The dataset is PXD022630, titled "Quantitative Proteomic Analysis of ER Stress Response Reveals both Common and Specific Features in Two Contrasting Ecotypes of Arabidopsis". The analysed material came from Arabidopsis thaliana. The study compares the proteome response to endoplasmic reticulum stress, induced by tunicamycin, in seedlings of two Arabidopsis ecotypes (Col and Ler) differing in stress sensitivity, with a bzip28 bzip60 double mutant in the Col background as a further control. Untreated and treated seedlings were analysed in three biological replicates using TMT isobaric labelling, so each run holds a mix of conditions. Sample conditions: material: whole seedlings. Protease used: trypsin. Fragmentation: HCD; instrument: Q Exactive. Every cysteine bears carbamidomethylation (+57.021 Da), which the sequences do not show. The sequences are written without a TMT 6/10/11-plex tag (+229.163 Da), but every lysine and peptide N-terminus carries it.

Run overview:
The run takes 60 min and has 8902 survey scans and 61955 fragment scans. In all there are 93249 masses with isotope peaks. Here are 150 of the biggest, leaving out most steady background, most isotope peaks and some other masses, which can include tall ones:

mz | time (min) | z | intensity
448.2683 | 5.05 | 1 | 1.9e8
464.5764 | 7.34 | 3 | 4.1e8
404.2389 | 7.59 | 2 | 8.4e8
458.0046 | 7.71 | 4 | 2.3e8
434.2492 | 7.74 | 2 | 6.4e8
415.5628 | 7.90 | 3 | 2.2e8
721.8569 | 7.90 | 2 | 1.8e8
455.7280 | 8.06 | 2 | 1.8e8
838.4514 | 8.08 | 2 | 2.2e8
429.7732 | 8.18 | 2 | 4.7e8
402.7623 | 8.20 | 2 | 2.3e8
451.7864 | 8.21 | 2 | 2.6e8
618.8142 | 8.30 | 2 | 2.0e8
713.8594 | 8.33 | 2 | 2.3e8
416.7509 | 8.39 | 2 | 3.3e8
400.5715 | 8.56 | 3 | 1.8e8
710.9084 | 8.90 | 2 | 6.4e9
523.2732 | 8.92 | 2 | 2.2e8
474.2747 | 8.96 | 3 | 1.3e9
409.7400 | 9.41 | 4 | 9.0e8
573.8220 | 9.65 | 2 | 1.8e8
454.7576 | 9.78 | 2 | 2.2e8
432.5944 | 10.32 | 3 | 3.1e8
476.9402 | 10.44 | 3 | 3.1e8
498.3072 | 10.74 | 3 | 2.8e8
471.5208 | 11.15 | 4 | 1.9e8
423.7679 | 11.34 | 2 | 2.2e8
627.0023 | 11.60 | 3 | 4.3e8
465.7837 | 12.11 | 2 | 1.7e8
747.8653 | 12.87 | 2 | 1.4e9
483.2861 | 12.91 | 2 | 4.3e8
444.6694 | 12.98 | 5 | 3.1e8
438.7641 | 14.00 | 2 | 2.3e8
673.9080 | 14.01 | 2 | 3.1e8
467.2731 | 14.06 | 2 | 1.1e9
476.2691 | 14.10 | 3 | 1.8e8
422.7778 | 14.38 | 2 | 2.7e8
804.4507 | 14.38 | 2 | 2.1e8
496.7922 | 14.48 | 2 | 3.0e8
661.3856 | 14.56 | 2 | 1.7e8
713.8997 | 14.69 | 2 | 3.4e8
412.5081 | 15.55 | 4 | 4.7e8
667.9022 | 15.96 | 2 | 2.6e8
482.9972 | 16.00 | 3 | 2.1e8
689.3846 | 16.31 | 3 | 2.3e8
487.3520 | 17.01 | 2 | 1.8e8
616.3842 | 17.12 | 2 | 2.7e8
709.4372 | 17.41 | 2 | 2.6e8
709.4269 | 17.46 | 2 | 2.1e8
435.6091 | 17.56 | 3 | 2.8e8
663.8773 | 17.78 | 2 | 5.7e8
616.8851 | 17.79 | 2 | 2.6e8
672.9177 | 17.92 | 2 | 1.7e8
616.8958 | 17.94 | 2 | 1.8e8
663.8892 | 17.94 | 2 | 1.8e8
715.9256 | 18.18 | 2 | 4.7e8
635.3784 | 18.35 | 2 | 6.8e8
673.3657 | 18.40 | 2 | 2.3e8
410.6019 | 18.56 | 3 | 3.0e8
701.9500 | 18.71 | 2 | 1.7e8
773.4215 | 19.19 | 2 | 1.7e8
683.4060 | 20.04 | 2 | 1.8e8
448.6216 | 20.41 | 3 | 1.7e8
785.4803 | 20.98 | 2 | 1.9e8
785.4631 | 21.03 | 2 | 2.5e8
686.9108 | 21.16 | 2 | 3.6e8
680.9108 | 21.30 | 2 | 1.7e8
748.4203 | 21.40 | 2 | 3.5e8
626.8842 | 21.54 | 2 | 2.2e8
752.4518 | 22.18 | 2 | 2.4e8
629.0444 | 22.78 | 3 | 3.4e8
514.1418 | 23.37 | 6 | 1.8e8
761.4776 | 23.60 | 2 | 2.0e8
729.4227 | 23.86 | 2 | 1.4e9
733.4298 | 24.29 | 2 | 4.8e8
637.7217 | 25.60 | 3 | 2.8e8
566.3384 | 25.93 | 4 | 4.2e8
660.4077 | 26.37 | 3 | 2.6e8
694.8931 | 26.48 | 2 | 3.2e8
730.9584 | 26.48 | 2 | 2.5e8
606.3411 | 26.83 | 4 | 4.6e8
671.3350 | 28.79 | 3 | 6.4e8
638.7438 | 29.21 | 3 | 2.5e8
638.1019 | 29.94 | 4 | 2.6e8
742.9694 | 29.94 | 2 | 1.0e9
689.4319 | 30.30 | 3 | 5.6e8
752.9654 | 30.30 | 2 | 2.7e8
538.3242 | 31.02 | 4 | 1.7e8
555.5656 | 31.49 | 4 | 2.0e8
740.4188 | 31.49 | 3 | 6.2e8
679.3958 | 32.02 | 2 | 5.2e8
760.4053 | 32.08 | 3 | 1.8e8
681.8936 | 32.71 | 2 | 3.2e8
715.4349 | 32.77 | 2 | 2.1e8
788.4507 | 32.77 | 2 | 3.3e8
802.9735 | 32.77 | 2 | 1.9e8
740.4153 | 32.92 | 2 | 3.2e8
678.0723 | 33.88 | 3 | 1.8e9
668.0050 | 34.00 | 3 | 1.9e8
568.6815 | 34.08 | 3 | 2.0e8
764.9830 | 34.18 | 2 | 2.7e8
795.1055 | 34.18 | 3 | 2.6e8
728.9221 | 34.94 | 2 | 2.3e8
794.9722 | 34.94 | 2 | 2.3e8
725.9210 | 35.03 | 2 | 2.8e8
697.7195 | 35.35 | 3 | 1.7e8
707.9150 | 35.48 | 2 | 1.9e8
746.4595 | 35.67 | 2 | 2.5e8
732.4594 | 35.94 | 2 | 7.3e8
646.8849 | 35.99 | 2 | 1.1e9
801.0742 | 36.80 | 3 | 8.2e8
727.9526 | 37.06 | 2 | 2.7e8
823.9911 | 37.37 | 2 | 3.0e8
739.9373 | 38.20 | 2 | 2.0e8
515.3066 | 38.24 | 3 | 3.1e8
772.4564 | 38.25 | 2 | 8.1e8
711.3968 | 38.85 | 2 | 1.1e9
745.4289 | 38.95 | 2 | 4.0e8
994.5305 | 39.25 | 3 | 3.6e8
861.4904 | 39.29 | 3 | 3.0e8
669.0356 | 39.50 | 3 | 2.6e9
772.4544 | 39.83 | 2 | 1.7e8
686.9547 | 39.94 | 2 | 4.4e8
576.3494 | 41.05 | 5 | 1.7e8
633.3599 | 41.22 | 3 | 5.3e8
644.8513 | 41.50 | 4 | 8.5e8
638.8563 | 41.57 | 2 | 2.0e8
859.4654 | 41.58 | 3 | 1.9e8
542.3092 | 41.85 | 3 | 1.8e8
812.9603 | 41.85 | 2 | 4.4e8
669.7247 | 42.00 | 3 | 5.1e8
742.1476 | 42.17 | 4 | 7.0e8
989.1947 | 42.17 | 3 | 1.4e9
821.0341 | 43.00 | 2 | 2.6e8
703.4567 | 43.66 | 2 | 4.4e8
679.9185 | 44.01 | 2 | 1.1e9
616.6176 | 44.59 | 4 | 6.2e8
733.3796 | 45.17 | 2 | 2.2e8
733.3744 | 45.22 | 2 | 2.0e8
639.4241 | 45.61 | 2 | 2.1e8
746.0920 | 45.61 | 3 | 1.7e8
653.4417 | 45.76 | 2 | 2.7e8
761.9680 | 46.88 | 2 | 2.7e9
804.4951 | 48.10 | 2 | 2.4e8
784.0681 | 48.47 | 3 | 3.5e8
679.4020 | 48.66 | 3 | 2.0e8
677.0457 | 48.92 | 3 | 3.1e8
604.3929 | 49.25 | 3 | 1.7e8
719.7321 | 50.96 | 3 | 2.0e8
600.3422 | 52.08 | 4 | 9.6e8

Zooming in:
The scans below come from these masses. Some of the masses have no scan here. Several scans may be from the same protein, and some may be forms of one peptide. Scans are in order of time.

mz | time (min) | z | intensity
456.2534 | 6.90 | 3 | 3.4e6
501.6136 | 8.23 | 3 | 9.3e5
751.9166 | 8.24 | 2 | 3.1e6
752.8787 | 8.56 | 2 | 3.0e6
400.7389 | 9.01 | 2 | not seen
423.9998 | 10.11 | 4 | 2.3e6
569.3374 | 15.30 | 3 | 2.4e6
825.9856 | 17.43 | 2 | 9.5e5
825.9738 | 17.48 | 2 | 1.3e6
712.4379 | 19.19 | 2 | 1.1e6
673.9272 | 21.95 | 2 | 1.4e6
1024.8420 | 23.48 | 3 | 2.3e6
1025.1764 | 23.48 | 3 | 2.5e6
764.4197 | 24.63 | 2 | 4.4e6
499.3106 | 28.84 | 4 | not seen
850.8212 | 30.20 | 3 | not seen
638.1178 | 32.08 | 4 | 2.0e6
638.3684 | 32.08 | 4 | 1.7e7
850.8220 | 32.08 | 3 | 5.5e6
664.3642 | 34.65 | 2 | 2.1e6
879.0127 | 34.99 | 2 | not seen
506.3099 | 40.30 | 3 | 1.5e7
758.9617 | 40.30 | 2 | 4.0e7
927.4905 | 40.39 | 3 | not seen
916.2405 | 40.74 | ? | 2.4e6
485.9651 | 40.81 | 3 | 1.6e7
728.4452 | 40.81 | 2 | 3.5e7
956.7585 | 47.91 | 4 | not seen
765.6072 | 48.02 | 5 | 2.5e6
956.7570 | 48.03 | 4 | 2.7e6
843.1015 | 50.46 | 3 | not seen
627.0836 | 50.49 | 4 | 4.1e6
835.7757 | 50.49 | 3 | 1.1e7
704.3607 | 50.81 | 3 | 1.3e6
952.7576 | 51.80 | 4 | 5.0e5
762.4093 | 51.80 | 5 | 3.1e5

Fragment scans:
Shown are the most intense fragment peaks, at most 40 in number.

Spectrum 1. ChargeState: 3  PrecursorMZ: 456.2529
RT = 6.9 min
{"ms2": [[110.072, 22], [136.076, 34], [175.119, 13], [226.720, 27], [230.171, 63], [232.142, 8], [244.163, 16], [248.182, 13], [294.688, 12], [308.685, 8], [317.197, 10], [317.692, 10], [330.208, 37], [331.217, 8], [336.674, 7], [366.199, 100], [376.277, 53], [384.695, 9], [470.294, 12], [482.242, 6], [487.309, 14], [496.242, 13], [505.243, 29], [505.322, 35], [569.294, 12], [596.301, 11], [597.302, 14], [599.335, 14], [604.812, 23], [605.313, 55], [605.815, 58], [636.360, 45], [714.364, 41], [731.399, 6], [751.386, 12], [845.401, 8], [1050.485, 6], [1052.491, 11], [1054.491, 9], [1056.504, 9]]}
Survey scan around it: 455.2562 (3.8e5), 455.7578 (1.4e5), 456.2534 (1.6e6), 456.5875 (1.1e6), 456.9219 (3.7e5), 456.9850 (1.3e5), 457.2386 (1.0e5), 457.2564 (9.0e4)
Peak labels:
ion	m/z
y1 +K	376.277
y2 +E	505.322
y3 +M	636.360
y4 +D	751.386
b1 +T	331.217
b2^2 +R	244.163
b3^2 +E	308.685
b4 +D	731.399
b4^2	366.199
b6^2 +ME	496.242
y2-H2O	487.309
b2-NH3	470.294
b3-NH3	599.335
b4-NH3	714.364
b5-NH3	845.401
tag ion	230.171
Possible identities: {"TREDMEK": "90%"}

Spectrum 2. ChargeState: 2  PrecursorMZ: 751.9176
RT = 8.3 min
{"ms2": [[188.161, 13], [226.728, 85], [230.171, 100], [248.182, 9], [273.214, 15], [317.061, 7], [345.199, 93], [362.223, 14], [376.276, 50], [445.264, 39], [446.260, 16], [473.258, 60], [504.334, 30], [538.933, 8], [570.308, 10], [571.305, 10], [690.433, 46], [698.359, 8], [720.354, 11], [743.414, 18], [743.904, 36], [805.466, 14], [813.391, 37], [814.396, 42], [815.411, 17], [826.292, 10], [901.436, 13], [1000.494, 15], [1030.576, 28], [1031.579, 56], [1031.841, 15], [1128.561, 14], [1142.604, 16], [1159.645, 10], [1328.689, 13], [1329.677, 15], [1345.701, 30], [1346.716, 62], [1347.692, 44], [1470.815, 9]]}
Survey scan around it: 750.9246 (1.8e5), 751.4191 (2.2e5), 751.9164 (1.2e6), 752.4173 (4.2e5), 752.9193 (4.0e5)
Peak labels:
ion	m/z
y1 +K	376.276
y2 +Q	504.334
y4 +SV	690.433
y5 +D	805.466
y7 +PQ	1030.576
b1 +D	345.199
b2 +Q	473.258
b3 +P	570.308
b4 +Q	698.359
b5 +D	813.391
y8-NH3^2	571.305
a2	445.264
prec-NH3^2	743.414
tag ion	230.171
a2+i	446.260
Possible identities: {"DQPQDSVQK": "90%"}

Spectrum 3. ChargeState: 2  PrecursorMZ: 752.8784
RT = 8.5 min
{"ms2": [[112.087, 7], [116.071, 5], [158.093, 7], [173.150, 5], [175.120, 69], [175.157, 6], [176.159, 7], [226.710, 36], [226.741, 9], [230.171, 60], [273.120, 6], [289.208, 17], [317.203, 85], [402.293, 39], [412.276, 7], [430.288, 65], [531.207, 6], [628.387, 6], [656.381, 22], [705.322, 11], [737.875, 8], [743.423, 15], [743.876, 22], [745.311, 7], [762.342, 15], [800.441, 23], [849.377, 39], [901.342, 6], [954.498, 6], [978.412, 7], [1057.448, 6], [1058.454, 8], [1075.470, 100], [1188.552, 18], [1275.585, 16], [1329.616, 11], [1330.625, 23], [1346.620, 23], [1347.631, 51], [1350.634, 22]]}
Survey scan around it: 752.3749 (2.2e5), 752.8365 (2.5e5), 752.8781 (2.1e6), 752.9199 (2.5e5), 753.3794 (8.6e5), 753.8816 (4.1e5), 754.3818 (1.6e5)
Peak labels:
ion	m/z
y1 +R	175.120
y7	705.322
y8 +G	762.342
y9 +S	849.377
y10 +E	978.412
y11 +P	1075.470
y12 +L	1188.552
b1 +S	317.203
b2 +L	430.288
b4 +PE	656.381
b5 +S	743.423
b6 +G	800.441
b8 +PG	954.498
b12	1330.625
y1-NH3	158.093
y2-NH3	273.120
y8-NH3	745.311
y11-H2O	1057.448
y11-NH3	1058.454
b2-H2O	412.276
a1	289.208
a2	402.293
a4	628.387
prec-H2O^2	743.876
internal-PGSSSD	531.207
R-NH3 immonium	112.087
tag ion	230.171
Possible identities: {"SLPESGPGSSSDR": "90%"}

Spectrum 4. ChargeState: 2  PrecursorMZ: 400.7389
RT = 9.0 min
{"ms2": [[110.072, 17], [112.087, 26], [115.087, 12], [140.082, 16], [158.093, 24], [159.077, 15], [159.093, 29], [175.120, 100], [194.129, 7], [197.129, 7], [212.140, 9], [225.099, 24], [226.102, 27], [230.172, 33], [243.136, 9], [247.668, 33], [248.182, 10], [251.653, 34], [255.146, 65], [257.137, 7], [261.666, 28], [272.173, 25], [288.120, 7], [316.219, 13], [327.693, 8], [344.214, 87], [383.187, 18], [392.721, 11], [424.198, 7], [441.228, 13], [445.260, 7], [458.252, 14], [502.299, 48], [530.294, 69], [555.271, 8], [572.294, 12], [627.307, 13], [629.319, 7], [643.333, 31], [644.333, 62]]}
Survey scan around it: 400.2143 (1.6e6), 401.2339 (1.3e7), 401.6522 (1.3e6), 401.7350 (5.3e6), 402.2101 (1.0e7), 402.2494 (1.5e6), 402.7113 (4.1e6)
Peak labels:
ion	m/z
y1 +R	175.120
y2 +P	272.173
b2 +GG	344.214
b4 +GG	458.252
y1-NH3	158.093
y2-NH3	255.146
a2	316.219
R-NH3 immonium	112.087
tag ion	230.172
Possible identities: {"GGGGAPR": "85%"}

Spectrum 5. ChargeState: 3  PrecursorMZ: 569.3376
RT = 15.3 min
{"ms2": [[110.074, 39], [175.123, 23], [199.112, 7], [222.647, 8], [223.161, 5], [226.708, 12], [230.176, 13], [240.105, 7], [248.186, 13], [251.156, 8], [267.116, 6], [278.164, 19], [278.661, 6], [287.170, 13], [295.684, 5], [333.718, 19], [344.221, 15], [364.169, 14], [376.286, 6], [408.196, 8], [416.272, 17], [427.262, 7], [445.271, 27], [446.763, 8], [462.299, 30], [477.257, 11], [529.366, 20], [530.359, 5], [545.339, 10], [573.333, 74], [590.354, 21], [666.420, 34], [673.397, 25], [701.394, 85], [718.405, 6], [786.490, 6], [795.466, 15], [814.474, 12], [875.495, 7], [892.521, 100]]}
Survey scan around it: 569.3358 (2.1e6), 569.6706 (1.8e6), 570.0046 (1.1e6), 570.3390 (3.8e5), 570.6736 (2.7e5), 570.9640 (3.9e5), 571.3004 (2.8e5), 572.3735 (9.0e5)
Peak labels:
ion	m/z
y1 +R	175.123
y3 +LQ	416.272
y5 +HL	666.420
y5^2	333.718
y6 +E	795.466
y7 +P	892.521
y7^2	446.763
b1 +N	344.221
b2 +T	445.271
b3 +Q	573.333
b4 +Q	701.394
b5 +I	814.474
y7-NH3	875.495
b2-H2O	427.262
a3	545.339
a4	673.397
a5	786.490
internal-HL-CO	223.161
internal-HL	251.156
internal-EH	267.116
internal-PEH	364.169
internal-IPEH	477.257
internal-PEHLLQ	718.405
H immonium	110.074
tag ion	230.176
Possible identities: {"NTQQIPEHLLQR": "99%"}

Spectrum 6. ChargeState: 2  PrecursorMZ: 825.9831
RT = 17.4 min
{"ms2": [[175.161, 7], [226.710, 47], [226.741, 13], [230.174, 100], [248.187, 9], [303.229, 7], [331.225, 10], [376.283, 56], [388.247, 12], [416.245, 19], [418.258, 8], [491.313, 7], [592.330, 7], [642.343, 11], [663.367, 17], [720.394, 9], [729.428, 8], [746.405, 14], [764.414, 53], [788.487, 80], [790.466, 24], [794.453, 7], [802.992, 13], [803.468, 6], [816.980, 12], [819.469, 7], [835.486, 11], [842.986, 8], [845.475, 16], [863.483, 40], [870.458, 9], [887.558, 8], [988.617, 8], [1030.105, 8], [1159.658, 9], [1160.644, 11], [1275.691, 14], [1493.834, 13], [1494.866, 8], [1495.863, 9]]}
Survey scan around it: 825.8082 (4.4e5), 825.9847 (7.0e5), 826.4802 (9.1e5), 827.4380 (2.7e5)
Peak labels:
ion	m/z
y1 +K	376.283
y2 +D	491.313
y5 +PSL	788.487
y6 +V	887.558
y7 +T	988.617
b1 +T	331.225
b2 +S	418.258
b4 +SS	592.330
b5 +A	663.367
b6 +T	764.414
b7 +V	863.483
b11	1275.691
b6-H2O	746.405
b7-H2O	845.475
a1	303.229
a7	835.486
prec-H2O^2	816.980
tag ion	230.174
Possible identities: {"TSSSATVPSLDK": "99%"}

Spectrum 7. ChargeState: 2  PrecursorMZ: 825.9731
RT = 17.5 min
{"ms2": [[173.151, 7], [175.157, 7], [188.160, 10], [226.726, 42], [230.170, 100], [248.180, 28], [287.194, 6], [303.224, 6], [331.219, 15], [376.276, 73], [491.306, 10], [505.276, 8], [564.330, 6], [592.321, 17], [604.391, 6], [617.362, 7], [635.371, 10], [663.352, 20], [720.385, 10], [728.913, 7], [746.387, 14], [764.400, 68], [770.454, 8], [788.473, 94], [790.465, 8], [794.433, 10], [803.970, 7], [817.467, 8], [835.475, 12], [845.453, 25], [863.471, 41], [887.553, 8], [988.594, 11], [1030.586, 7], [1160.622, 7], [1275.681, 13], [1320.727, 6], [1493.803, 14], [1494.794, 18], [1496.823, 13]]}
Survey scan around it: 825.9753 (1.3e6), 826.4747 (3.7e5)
The same precursor as scan 6 and at about the same time. Shared peaks include scan 6's b5, b6, b7, b11, y1, y2, y5 and y6.
Peak labels:
ion	m/z
y1 +K	376.276
y2 +D	491.306
y3 +L	604.391
y5 +PS	788.473
y6 +V	887.553
y7 +T	988.594
y10^2 +SSA	617.362
y11 +S	1320.727
b1 +T	331.219
b3 +SS	505.276
b4 +S	592.321
b5 +A	663.352
b6 +T	764.400
b7 +V	863.471
b10 +PSL	1160.622
b11 +D	1275.681
y5-H2O	770.454
b6-H2O	746.387
b7-H2O	845.453
a1	303.224
a4	564.330
a7	835.475
prec-NH3^2	817.467
tag ion	230.170
Possible identities: {"TSSSATVPSLDK": "90%"}

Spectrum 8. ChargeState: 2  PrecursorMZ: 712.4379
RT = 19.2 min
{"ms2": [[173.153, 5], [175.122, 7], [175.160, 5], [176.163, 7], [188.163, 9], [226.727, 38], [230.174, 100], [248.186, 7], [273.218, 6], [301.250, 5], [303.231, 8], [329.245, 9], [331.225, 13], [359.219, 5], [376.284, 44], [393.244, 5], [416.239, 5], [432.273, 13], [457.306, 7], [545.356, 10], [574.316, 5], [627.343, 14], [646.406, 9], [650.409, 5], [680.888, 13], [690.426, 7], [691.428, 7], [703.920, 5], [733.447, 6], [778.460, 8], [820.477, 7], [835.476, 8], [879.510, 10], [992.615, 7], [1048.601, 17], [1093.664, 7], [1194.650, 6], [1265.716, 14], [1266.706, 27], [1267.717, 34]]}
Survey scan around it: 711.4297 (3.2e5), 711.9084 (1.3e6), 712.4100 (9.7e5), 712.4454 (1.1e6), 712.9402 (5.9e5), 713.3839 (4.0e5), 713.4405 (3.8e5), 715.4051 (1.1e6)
Peak labels:
ion	m/z
y1 +K	376.284
y4 +SLD	691.428
y5 +S	778.460
y6 +T	879.510
y7 +L	992.615
y8 +T	1093.664
b1 +T	331.225
b2 +T	432.273
b3 +L	545.356
b4 +T	646.406
b5 +S	733.447
b6 +S	820.477
b8 +LD	1048.601
a1	303.231
prec-NH3^2	703.920
tag ion	230.174
Possible identities: {"TTLTSSLDK": "99%"}

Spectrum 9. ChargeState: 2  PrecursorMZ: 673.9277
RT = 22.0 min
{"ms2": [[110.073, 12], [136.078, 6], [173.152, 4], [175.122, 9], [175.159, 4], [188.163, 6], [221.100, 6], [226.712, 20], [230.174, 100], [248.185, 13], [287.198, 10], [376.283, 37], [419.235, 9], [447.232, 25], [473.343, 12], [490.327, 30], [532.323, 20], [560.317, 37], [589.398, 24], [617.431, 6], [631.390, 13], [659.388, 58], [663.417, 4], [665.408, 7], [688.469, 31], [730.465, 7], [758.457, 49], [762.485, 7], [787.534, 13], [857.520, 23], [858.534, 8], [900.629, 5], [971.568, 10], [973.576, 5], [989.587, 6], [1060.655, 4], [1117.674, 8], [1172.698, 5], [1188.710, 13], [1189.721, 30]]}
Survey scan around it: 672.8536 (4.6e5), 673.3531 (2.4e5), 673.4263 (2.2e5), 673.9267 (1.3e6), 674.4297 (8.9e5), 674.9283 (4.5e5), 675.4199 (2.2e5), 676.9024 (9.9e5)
Peak labels:
ion	m/z
y1 +K	376.283
y2 +N	490.327
y3 +V	589.398
y4 +V	688.469
y5 +V	787.534
y6 +L	900.629
y7 +C	1060.655
b1 +G	287.198
b2 +C	447.232
b3 +L	560.317
b4 +V	659.388
b5 +V	758.457
b6 +V	857.520
b7 +N	971.568
a2	419.235
a3	532.323
a4	631.390
a5	730.465
prec-NH3^2	665.408
tag ion	230.174
b6+i	858.534
Possible identities: {"GCLVVVNK": "99%"}

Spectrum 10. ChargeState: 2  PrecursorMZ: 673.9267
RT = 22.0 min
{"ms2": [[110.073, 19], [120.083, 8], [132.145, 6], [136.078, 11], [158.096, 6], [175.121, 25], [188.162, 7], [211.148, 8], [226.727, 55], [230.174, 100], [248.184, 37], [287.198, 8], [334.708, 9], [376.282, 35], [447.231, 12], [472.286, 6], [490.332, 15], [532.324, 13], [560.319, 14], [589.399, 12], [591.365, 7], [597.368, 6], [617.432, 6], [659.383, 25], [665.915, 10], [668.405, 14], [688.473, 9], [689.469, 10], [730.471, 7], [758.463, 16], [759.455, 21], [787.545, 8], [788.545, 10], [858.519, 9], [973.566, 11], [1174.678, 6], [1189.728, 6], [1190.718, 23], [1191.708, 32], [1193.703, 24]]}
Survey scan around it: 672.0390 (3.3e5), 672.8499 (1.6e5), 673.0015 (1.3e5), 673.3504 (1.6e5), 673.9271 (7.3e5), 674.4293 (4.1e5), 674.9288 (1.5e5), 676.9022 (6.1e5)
Same precursor as scan 9 and at about the same time. Shared peaks include that scan's b3, b4, b5, y1, y2, y3, y4 and y5.
Peak labels:
ion	m/z
y1 +K	376.282
y2 +N	490.332
y3 +V	589.399
y4 +V	688.473
y5 +V	787.545
b1 +G	287.198
b2 +C	447.231
b3 +L	560.319
b4 +V	659.383
b5 +V	758.463
a3	532.324
a5	730.471
tag ion	230.174
Possible identities: {"GCLVVVNK": "99%"}

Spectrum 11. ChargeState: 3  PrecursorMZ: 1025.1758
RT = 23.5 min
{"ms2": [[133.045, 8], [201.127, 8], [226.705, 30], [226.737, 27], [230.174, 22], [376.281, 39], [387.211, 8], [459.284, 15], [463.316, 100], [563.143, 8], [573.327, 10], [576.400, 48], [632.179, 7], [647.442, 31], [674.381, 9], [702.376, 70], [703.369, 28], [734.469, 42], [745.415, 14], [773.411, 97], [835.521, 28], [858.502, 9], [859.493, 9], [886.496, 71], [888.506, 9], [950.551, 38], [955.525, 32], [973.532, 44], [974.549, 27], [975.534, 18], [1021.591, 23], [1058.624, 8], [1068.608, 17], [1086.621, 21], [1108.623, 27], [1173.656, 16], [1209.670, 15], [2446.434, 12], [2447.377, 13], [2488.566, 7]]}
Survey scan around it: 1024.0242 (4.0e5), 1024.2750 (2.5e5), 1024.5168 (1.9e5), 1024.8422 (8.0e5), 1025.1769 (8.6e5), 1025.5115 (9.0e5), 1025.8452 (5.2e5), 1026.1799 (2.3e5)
Peak labels:
ion	m/z
y1 +K	376.281
y2 +S	463.316
y3 +L	576.400
y4 +A	647.442
y5 +S	734.469
y6 +T	835.521
y7 +D	950.551
y8 +A	1021.591
y9 +S	1108.623
y10 +T	1209.670
b3 +GTA	459.284
b5 +GG	573.327
b6 +E	702.376
b7 +A	773.411
b8 +I	886.496
b9 +S	973.532
b10 +I	1086.621
b11 +S	1173.656
b9-H2O	955.525
b10-H2O	1068.608
a6	674.381
a7	745.415
a8	858.502
a10	1058.624
internal-IS	201.127
C(cam) immonium	133.045
tag ion	230.174
b6+i	703.369
a8+i	859.493
b9+i	974.549
Possible identities: {"GTAGGEAISISGCDDDQTSADTSALSK selected as M+1": "95%"}

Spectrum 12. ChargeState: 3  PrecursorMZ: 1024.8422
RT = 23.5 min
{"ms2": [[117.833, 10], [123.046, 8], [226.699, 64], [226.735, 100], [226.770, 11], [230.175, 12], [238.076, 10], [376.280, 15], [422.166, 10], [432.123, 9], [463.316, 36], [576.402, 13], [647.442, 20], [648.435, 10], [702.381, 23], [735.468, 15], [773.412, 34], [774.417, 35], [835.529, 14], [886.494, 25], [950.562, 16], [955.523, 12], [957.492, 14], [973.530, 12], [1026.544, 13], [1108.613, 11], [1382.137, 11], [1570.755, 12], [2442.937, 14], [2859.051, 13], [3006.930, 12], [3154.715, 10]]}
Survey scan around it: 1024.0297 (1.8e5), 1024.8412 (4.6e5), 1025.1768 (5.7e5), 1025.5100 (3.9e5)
Peak labels:
ion	m/z
y1 +K	376.280
y2 +S	463.316
y3 +L	576.402
y4 +A	647.442
y6 +TS	835.529
y7 +D	950.562
y9 +SA	1108.613
b6	702.381
b7 +A	773.412
b8 +I	886.494
b9 +S	973.530
b9-H2O	955.523
tag ion	230.175
y4+i	648.435
Possible identities: {"GTAGGEAISISGCDDDQTSADTSALSK": "90%"}

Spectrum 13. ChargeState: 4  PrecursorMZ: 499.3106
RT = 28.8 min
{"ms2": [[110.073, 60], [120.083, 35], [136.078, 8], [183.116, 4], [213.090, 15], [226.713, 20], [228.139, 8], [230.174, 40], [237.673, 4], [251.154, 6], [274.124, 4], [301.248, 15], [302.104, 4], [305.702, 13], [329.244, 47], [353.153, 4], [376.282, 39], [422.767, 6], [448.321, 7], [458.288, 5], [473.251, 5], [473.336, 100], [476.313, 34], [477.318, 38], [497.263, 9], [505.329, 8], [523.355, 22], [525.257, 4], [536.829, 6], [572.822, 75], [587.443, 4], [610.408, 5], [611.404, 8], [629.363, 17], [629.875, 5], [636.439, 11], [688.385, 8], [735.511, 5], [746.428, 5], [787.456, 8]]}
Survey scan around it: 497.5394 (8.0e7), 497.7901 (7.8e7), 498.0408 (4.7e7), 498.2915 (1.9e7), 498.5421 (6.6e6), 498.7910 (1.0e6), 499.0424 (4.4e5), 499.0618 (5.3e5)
Peak labels:
ion	m/z
y1 +K	376.282
y2 +F	523.355
y3 +I	636.439
y4 +V	735.511
b1 +K	587.443
b3^2 +PC	422.767
b4^2 +A	458.288
b6^2 +ND	572.822
b7^2 +I	629.363
F immonium	120.083
tag ion	230.174
b7^2+i	629.875
Possible identities: {"KPCANDIVIFK selected as M+2": "99%"}

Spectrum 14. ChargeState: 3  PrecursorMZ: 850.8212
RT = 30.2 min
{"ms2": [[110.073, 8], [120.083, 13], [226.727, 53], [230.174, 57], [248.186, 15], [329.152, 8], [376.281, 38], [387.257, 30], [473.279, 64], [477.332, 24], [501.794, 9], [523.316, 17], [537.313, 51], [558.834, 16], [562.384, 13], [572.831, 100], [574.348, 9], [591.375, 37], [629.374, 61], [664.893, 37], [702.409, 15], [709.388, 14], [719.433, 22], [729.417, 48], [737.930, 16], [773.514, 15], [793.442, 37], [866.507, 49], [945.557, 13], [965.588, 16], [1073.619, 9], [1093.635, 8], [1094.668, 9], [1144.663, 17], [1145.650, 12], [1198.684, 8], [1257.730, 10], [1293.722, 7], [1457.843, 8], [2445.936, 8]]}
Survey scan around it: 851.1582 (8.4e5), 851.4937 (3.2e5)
Peak labels:
ion	m/z
y1 +K	376.281
y2 +T	477.332
y3 +N	591.375
y4 +Q	719.433
y5 +F	866.507
y6 +V	965.588
y7 +Q	1093.635
y9 +AE	1293.722
b3^2 +KAD	387.257
b5 +GN[+0.9840]	945.557
b5^2	473.279
b6^2 +G	501.794
b7 +A	1073.619
b7^2	537.313
b8 +A	1144.663
b8^2	572.831
b9 +I	1257.730
b9^2	629.374
b10^2 +A	664.893
b11^2 +E	729.417
b12^2 +Q	793.442
y3-NH3	574.348
y4-NH3	702.409
internal-AEQ	329.152
F immonium	120.083
tag ion	230.174
b8+i	1145.650
Possible identities: {"KADGN[+0.9840]GAAIAEQVFQNTK": "98%"}

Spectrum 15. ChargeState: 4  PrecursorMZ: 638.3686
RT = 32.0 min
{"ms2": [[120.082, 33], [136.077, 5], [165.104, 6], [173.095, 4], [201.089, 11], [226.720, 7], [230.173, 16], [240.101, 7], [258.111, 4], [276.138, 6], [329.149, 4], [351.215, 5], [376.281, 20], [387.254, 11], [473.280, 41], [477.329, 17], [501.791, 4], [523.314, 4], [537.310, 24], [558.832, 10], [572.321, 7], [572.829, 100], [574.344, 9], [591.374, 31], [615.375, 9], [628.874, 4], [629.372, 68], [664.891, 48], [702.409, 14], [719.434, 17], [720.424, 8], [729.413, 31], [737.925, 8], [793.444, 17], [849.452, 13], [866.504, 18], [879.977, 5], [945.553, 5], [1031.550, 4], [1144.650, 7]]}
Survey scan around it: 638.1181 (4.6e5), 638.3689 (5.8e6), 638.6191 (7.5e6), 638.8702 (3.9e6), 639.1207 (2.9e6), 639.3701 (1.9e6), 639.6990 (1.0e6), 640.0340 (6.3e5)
Same neutral mass as scan 14, at another charge, but 2 min later. Shared peaks include that scan's b10^2, b11^2, b12^2, y1, y2, y3, y4 and y5.
Peak labels:
ion	m/z
y1 +K	376.281
y2 +T	477.329
y3 +N	591.374
y4 +Q	719.434
y5 +F	866.504
b3^2 +KAD	387.254
b5 +GN[+0.9840]	945.553
b5^2	473.280
b6^2 +G	501.791
b7^2 +A	537.310
b8 +A	1144.650
b8^2	572.829
b9^2 +I	629.372
b10^2 +A	664.891
b11^2 +E	729.413
b12^2 +Q	793.444
y3-NH3	574.344
y4-NH3	702.409
y4-H2O^2	351.215
internal-AE-CO	173.095
internal-AE	201.089
internal-EQ-H2O	240.101
internal-EQ	258.111
internal-FQ	276.138
internal-AEQ	329.149
F immonium	120.082
tag ion	230.173
Possible identities: {"KADGN[+0.9840]GAAIAEQVFQNTK": "98%"}

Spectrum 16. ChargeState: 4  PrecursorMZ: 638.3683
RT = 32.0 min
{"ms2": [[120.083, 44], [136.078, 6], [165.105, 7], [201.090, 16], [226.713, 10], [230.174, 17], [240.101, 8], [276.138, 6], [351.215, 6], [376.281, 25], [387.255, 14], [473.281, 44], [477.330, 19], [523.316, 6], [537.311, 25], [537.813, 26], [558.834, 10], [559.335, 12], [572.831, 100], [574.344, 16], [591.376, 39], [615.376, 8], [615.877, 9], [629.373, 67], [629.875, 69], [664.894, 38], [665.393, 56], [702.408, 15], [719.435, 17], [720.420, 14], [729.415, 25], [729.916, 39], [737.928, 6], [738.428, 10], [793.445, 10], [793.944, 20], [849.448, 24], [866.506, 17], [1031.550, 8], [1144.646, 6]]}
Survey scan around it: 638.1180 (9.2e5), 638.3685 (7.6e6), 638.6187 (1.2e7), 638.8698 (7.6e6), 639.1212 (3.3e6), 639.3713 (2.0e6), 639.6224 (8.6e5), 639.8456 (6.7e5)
The same precursor as scan 15 and at about the same time. Recurring here: scan 15's b10^2, b11^2, b12^2, y1, y2, y3, y4 and y5.
Peak labels:
ion	m/z
y1 +K	376.281
y2 +T	477.330
y3 +N	591.376
y4 +Q	719.435
y5 +F	866.506
b3^2 +KAD	387.255
b5^2 +GN[+0.9840]	473.281
b7^2 +GA	537.311
b8 +A	1144.646
b8^2	572.831
b9^2 +I	629.373
b10^2 +A	664.894
b11^2 +E	729.415
b12^2 +Q	793.445
y3-NH3	574.344
y4-NH3	702.408
y4-H2O^2	351.215
internal-AE	201.090
internal-FQ	276.138
F immonium	120.083
tag ion	230.174
b7^2+i	537.813
b9^2+i	629.875
b10^2+i	665.393
b11^2+i	729.916
Possible identities: {"KADGN[+0.9840]GAAIAEQVFQNTK": "98%"}

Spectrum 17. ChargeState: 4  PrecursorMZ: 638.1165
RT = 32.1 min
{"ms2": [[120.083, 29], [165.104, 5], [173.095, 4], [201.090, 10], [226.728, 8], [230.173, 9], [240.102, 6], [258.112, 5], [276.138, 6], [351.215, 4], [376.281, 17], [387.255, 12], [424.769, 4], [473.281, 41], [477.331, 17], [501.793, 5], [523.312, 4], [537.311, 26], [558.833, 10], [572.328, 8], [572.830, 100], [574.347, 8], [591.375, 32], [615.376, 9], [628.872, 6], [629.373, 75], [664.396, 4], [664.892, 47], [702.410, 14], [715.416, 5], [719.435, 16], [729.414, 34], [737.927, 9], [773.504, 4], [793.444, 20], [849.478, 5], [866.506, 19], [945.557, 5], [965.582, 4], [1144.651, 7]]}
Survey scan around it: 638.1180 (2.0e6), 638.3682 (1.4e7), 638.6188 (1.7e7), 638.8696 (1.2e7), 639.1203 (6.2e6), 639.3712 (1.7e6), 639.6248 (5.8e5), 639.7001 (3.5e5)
Relative to scan 14, the neutral mass is about 1.00 Da lighter. Recurring here: scan 14's b3^2, y1, y2, y3, y4, y5 and y6. Moved by the same mass, divided by the ion's charge: scan 14's b10^2 to 664.396.
Peak labels:
ion	m/z
y1 +K	376.281
y2 +T	477.331
y3 +N	591.375
y4 +Q	719.435
y5 +F	866.506
y6 +V	965.582
b3 +KAD	773.504
b3^2	387.255
b10^2	664.396
y3-NH3	574.347
y4-NH3	702.410
y4-H2O^2	351.215
y5-NH3	849.478
F immonium	120.083
tag ion	230.173
Possible identities: {"KADGNGAAIAEQVFQNTK": "99%"}

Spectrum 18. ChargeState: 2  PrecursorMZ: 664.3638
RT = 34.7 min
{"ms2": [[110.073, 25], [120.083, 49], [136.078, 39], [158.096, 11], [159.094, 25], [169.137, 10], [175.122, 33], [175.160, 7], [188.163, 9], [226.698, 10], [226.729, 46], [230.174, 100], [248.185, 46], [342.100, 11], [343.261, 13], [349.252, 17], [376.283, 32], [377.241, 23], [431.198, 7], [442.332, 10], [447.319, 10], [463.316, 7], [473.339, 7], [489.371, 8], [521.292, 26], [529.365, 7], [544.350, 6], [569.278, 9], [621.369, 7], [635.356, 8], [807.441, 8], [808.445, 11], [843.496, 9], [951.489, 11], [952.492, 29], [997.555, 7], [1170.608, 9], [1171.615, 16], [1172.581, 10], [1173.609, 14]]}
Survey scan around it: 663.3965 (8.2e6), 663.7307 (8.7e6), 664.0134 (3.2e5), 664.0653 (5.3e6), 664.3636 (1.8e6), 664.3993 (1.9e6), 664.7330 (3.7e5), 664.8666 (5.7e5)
Peak labels:
ion	m/z
y1 +R	175.122
y4 +QAF	521.292
y8	951.489
b1 +F	377.241
b3 +PF	621.369
b5 +AD	807.441
y1-NH3	158.096
a1	349.252
internal-PFAD	431.198
F immonium	120.083
tag ion	230.174
Possible identities: {"FPFADQAFR": "99%"}

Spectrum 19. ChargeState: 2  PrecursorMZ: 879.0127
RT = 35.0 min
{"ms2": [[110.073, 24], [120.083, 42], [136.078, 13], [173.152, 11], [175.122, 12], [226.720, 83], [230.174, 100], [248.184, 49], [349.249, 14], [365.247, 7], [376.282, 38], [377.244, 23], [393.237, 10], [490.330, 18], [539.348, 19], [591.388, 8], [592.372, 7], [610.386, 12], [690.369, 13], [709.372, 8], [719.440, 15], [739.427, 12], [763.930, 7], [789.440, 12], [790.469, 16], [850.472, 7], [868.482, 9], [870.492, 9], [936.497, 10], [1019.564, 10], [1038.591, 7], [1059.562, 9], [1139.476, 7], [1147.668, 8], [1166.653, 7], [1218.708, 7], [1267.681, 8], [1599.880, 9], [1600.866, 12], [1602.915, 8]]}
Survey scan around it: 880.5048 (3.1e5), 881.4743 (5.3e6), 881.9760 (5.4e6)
Peak labels:
ion	m/z
y1 +K	376.282
y2 +Y	539.348
y3 +A	610.386
y4 +E	739.427
y5 +E	868.482
y7 +AV	1038.591
y8 +Q	1166.653
y9 +T	1267.681
b1 +F	377.244
b2 +L	490.330
b3 +T	591.388
b4 +Q	719.440
b5 +A	790.469
b8 +VEE	1147.668
b9 +A	1218.708
y3-H2O	592.372
y5-H2O	850.472
a1	349.249
prec-NH3^2	870.492
F immonium	120.083
Y immonium	136.078
tag ion	230.174
Possible identities: {"FLTQAVEEAYK": "99%"}

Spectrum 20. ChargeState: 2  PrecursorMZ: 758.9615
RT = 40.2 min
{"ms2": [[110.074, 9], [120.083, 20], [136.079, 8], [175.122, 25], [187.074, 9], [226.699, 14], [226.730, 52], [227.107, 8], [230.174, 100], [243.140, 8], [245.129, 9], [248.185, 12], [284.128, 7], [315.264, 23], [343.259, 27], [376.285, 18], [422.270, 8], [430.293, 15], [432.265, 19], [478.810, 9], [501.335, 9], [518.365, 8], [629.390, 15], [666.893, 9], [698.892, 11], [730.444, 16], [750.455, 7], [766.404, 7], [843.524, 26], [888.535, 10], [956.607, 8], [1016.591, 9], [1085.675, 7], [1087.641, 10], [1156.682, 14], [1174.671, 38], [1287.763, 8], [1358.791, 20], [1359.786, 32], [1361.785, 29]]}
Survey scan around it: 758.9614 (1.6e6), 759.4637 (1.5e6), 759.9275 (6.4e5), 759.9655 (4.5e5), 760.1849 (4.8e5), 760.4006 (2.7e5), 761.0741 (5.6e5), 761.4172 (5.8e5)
Peak labels:
ion	m/z
y1 +R	175.122
y4 +AVS	432.265
y8	888.535
y9 +Q	1016.591
y10 +A	1087.641
y11 +S	1174.671
b1 +I	343.259
b2 +S	430.293
b3 +A	501.335
b4 +Q	629.390
b5 +T	730.444
b6 +L	843.524
b7 +L	956.607
b8 +E	1085.675
b9 +A	1156.682
y2-NH3	245.129
a1	315.264
prec-NH3^2	750.455
internal-LE	243.140
tag ion	230.174
Possible identities: {"ISAQTLLEAVSR": "99%"}

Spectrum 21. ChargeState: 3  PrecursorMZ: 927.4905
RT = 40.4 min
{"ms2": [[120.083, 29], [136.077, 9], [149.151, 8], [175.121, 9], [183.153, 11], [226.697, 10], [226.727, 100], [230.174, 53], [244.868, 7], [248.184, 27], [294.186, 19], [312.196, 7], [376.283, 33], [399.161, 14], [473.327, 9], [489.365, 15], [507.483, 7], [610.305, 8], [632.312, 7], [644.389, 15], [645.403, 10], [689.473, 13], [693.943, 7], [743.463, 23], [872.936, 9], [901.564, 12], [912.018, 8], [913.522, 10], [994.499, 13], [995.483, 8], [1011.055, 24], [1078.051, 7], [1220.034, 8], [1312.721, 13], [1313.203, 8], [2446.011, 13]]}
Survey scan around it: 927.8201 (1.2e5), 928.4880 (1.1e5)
Peak labels: no assignments
Possible identities: no confident match

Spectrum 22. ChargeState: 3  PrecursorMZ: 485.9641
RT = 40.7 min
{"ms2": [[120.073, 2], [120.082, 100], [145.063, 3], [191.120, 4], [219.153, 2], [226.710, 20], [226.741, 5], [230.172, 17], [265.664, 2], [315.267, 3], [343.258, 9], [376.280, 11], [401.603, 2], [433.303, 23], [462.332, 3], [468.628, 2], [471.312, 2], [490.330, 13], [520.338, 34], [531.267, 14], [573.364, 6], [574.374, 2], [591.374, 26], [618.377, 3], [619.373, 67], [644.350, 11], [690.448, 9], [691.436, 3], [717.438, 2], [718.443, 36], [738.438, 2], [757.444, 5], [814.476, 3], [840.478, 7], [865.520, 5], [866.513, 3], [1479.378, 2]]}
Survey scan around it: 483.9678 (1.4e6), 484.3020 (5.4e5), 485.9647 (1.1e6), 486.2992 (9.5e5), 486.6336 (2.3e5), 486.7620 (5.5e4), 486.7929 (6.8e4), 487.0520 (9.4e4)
Peak labels:
ion	m/z
y1 +K	376.280
y2 +G	433.303
y3 +S	520.338
y4 +A	591.374
y5 +F	738.438
b1 +L	343.258
b2 +F	490.330
b3 +E	619.373
b4 +V	718.443
b5 +F	865.520
y4-H2O	573.364
a1	315.267
a2	462.332
a4	690.448
internal-SG	145.063
F immonium	120.082
tag ion	230.172
y4-H2O+i	574.374
b5+i	866.513
Possible identities: {"LFEVFASGK": "99%"}

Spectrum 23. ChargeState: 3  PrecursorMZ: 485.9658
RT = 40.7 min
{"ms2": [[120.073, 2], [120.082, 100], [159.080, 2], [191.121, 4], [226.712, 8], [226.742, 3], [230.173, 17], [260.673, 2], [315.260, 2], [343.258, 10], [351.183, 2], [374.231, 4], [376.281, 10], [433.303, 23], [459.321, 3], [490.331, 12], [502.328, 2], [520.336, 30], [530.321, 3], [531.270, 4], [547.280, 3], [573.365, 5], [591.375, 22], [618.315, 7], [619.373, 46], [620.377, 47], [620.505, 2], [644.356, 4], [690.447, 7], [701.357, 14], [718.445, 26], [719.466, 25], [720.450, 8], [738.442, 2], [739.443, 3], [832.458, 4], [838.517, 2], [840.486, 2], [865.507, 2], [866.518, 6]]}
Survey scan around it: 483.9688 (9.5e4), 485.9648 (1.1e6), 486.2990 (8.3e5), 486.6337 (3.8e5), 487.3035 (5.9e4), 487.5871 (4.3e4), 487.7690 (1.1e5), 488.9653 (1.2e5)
Same precursor as scan 22 and at about the same time. Shared peaks include scan 22's b3, b4, b5, y1, y2, y3, y4 and y5.
Peak labels:
ion	m/z
y1 +K	376.281
y2 +G	433.303
y3 +S	520.336
y3^2	260.673
y4 +A	591.375
y5 +F	738.442
b1 +L	343.258
b2 +F	490.331
b3 +E	619.373
b4 +V	718.445
b5 +F	865.507
y3-H2O	502.328
y4-H2O	573.365
a1	315.260
a4	690.447
internal-AS	159.080
F immonium	120.082
tag ion	230.173
Possible identities: {"LFEVFASGK": "99%"}

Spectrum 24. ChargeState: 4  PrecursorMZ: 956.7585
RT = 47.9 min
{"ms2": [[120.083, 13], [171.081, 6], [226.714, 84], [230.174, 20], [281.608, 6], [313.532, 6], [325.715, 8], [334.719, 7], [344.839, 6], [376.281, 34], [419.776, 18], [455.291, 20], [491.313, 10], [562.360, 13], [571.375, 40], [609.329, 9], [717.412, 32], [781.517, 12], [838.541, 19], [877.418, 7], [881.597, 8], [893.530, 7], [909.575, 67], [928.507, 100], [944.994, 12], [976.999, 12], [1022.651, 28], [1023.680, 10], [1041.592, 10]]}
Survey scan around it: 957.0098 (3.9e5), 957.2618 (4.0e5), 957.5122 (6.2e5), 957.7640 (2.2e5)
Peak labels:
ion	m/z
y1 +K	376.281
y2 +D	491.313
y4 +PE	717.412
y6 +PN	928.507
y7 +I	1041.592
y15^2	976.999
b3 +VLE	571.375
b5 +PL	781.517
b6 +G	838.541
b7 +A	909.575
b8 +I	1022.651
y15-CH4SO^2	944.994
F immonium	120.083
tag ion	230.174
Possible identities: {"VLEPLGAITSGSQFLEPDGM[+15.9949]FPNHIPNPEDK": "90%"}

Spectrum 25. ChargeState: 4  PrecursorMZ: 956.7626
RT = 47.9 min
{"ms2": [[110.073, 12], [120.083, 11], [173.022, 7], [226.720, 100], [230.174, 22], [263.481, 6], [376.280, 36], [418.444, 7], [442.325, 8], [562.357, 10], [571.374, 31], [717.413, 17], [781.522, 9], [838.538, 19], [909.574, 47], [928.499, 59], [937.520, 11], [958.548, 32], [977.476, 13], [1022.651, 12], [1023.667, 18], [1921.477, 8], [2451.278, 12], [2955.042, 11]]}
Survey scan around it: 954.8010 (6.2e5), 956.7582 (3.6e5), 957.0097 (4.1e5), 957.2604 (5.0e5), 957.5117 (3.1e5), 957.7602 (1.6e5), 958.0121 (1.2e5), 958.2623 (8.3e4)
Same precursor as scan 24 and at about the same time. Shared peaks include that scan's b3, b5, b6, b7, b8, y1, y4 and y6.
Peak labels:
ion	m/z
y1 +K	376.280
y4 +PED	717.413
y6 +PN	928.499
b2 +VL	442.325
b3 +E	571.374
b5 +PL	781.522
b6 +G	838.538
b7 +A	909.574
b8 +I	1022.651
H immonium	110.073
F immonium	120.083
tag ion	230.174
Possible identities: {"VLEPLGAITSGSQFLEPDGM[+15.9949]FPNHIPNPEDK": "90%"}

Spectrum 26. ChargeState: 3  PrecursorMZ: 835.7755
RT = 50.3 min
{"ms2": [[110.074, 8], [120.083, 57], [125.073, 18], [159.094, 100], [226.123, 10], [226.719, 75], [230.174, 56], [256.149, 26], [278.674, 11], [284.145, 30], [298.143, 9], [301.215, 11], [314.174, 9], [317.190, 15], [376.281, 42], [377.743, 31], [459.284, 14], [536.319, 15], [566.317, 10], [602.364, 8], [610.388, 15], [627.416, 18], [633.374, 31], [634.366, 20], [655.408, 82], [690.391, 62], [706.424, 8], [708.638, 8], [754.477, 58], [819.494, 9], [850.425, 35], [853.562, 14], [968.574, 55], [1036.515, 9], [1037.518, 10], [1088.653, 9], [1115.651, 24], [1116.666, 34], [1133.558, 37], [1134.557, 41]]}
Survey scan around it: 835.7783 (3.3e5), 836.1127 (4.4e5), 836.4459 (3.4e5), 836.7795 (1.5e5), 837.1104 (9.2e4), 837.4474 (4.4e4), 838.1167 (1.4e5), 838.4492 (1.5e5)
Peak labels:
ion	m/z
y1 +K	376.281
y2 +C	536.319
y3 +P	633.374
y3^2	317.190
y4 +G	690.391
y5 +C	850.425
y6 +W	1036.515
y7 +P	1133.558
b1 +A	301.215
b3 +TG	459.284
b5 +PV	655.408
b6 +V	754.477
b7 +V	853.562
b8 +D	968.574
b9 +F	1115.651
a5	627.416
internal-PW-CO	256.149
internal-PW	284.145
internal-VVD	314.174
F immonium	120.083
W immonium	159.094
tag ion	230.174
y3+i	634.366
y6+i	1037.518
b9+i	1116.666
y7+i	1134.557
Possible identities: {"ATGPVVVDFWAPWCGPCK": "99%"}

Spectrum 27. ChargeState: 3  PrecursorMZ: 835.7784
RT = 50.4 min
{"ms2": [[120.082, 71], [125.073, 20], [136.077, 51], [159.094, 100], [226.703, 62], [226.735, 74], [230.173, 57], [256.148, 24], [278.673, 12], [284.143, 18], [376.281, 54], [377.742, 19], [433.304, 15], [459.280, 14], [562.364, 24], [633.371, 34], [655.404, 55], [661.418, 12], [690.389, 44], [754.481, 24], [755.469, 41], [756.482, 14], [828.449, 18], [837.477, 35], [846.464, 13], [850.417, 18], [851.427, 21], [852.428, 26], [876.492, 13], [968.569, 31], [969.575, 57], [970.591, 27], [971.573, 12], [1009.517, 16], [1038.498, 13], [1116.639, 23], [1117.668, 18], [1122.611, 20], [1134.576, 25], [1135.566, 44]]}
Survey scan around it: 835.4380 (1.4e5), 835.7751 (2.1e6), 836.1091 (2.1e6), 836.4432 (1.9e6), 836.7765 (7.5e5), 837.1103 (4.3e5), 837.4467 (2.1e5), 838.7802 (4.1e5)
Same precursor as scan 26 and at about the same time. Recurring here: that scan's b3, b5, b6, b8, y1, y3, y4 and y5.
Peak labels:
ion	m/z
y1 +K	376.281
y3 +PC	633.371
y4 +G	690.389
y5 +C	850.417
b3 +ATG	459.280
b5 +PV	655.404
b6 +V	754.481
b8 +VD	968.569
F immonium	120.082
W immonium	159.094
tag ion	230.173
Possible identities: {"ATGPVVVDFWAPWCGPCK": "90%"}

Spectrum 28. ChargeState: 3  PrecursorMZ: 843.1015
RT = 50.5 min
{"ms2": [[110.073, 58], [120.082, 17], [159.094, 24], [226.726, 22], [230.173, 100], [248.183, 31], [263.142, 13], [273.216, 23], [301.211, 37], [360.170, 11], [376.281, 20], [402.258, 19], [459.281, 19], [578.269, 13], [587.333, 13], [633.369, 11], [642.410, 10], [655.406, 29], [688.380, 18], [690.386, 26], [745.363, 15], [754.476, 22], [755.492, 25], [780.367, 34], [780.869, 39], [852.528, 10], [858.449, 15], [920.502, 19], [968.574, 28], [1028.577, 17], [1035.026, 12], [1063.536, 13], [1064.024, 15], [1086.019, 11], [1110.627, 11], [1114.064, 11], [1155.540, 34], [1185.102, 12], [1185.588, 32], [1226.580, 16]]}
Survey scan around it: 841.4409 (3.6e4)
Peak labels: no assignments
Possible identities: no reliable match

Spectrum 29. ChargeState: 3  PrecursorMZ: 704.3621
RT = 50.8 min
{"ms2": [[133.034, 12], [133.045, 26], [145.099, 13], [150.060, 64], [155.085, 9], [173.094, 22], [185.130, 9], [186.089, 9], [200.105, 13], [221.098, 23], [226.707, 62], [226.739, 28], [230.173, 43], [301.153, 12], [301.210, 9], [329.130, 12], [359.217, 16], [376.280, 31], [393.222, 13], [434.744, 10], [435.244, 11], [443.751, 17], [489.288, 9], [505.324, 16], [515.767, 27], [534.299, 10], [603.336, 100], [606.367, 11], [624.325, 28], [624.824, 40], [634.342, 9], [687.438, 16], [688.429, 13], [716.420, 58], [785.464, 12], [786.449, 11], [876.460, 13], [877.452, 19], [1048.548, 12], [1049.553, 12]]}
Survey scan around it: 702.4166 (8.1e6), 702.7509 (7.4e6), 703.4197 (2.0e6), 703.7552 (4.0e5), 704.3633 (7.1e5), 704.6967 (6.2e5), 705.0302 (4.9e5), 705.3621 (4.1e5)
Peak labels:
ion	m/z
y1 +M	150.060
y2 +A	221.098
b1 +A	301.210
b3 +TS	489.288
b4 +N	603.336
b5 +I	716.420
b6 +C	876.460
b8 +TA	1048.548
a5	688.429
internal-TAQ	301.153
C(cam) immonium	133.045
tag ion	230.173
b8+i	1049.553
Possible identities: {"ATSNICTAQALLANMTAM": "90%"}

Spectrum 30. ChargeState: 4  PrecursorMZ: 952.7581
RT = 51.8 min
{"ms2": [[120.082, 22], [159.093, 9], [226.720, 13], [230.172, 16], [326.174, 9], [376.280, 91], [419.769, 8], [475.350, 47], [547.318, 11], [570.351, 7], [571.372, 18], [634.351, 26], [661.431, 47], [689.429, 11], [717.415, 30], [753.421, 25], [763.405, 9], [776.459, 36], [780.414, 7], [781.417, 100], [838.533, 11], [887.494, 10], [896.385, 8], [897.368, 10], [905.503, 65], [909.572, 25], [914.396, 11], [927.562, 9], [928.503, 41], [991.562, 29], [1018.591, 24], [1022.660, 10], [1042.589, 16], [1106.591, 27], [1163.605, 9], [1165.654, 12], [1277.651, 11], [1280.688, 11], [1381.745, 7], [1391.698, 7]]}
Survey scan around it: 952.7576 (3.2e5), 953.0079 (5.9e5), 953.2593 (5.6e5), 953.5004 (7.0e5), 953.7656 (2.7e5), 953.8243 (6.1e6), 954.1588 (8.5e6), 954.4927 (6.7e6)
Relative to scan 24, the neutral mass is about 16.00 Da lighter. Recurring here: that scan's b3, b6, b7, b8, y1 and y6.
Peak labels:
ion	m/z
y1 +K	376.280
y6	928.503
b3 +VLE	571.372
b6 +PLG	838.533
b7 +A	909.572
b8 +I	1022.660
F immonium	120.082
tag ion	230.172
Possible identities: {"VLEPLGAITSGSQFLEPDGMFPNHIPNPEDK": "90%"}

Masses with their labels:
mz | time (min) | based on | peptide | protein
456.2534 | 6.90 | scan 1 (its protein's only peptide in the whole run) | TREDMEK | PTAC6 (rests on one peptide)
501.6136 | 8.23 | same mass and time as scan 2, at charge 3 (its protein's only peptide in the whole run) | DQPQDSVQK | CB5-A (rests on one peptide)
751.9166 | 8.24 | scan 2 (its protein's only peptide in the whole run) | DQPQDSVQK | CB5-A (rests on one peptide)
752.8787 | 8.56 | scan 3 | SLPESGPGSSSDR | SYP122
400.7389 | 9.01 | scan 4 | GGGGAPR | SYP122 (or a close relative)
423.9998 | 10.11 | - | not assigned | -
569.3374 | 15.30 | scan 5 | NTQQIPEHLLQR | GTPase Der (A0A178VLJ5)
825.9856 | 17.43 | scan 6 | TSSSATVPSLDK | phosphoglucomutase (alpha-D-glucose-1,6-bisphosphate-dependent) (A0A1P8BGI7)
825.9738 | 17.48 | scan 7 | TSSSATVPSLDK | phosphoglucomutase (alpha-D-glucose-1,6-bisphosphate-dependent) (A0A1P8BGI7)
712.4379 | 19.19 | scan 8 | TTLTSSLDK | TRXM2
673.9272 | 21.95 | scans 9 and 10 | GCLVVVNK | GTPase Der (A0A178VLJ5)
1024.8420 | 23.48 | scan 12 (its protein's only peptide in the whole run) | GTAGGEAISISGCDDDQTSADTSALSK | AMC1 (rests on one peptide)
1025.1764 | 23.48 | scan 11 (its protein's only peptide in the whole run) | GTAGGEAISISGCDDDQTSADTSALSK selected as M+1 | AMC1 (rests on one peptide)
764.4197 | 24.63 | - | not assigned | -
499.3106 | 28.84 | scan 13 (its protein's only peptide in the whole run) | KPCANDIVIFK selected as M+2 | PLSP1 (rests on one peptide)
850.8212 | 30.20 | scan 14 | KADGN[+0.9840]GAAIAEQVFQNTK | GSDA
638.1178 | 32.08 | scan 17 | KADGNGAAIAEQVFQNTK | GSDA
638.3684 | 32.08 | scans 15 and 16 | KADGN[+0.9840]GAAIAEQVFQNTK | GSDA
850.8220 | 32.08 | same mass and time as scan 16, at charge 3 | KADGN[+0.9840]GAAIAEQVFQNTK | GSDA
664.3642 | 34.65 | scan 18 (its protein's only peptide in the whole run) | FPFADQAFR | SDJ2 (rests on one peptide)
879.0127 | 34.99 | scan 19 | FLTQAVEEAYK | GSDA
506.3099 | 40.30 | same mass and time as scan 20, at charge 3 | ISAQTLLEAVSR | phosphoglucomutase (alpha-D-glucose-1,6-bisphosphate-dependent) (A0A1P8BGI7)
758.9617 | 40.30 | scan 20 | ISAQTLLEAVSR | phosphoglucomutase (alpha-D-glucose-1,6-bisphosphate-dependent) (A0A1P8BGI7)
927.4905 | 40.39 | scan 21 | not assigned | -
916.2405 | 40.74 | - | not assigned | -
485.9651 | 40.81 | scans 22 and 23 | LFEVFASGK | GLDP2
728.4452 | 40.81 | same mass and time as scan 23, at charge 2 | LFEVFASGK | GLDP2
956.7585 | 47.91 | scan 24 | VLEPLGAITSGSQFLEPDGM[+15.9949]FPNHIPNPEDK | phosphoglucomutase (alpha-D-glucose-1,6-bisphosphate-dependent) (A0A1P8BGI7)
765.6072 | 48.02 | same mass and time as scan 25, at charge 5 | VLEPLGAITSGSQFLEPDGM[+15.9949]FPNHIPNPEDK | phosphoglucomutase (alpha-D-glucose-1,6-bisphosphate-dependent) (A0A1P8BGI7)
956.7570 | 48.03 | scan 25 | VLEPLGAITSGSQFLEPDGM[+15.9949]FPNHIPNPEDK | phosphoglucomutase (alpha-D-glucose-1,6-bisphosphate-dependent) (A0A1P8BGI7)
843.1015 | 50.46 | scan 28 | not assigned | -
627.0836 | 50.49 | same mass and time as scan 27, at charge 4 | ATGPVVVDFWAPWCGPCK | TRXM2
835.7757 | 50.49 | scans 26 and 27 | ATGPVVVDFWAPWCGPCK | TRXM2
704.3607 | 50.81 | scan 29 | ATSNICTAQALLANMTAM | GLDP2
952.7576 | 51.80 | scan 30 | VLEPLGAITSGSQFLEPDGMFPNHIPNPEDK | phosphoglucomutase (alpha-D-glucose-1,6-bisphosphate-dependent) (A0A1P8BGI7)
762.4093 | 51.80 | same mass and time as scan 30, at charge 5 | VLEPLGAITSGSQFLEPDGMFPNHIPNPEDK | phosphoglucomutase (alpha-D-glucose-1,6-bisphosphate-dependent) (A0A1P8BGI7)

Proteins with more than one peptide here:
- Scans 3 and 4: 2 peptides of Syntaxin-122 (SYP122, Q9SVC2). These scans cover residues 120-132 and 314-320 of its 341 residues. 1 of the peptides could also come from a close relative.
- Scans 5, 9 and 10: 2 peptides of GTPase Der (AXX17_At3g12040, A0A178VLJ5). These scans cover residues 149-160 and 497-504 of its 675 residues.
- Scans 6, 7, 20, 24, 25 and 30: 3 peptides of phosphoglucomutase (alpha-D-glucose-1,6-bisphosphate-dependent) (At5g17530, A0A1P8BGI7). These scans cover residues 76-87, 151-162 and 307-337 of its 638 residues.
- Scans 8, 26 and 27: 2 peptides of Thioredoxin M2, chloroplastic (TRXM2, Q9SEU8). These scans cover residues 97-114 and 175-183 of its 186 residues.
- Scans 14, 15, 16, 17 and 19: 2 peptides of Guanosine deaminase (GSDA, Q94BU8). These scans cover residues 33-43 and 162-179 of its 185 residues.
- Scans 22, 23 and 29: 2 peptides of Glycine dehydrogenase (decarboxylating) 2, mitochondrial (GLDP2, O80988). These scans cover residues 403-420 and 510-518 of its 1044 residues.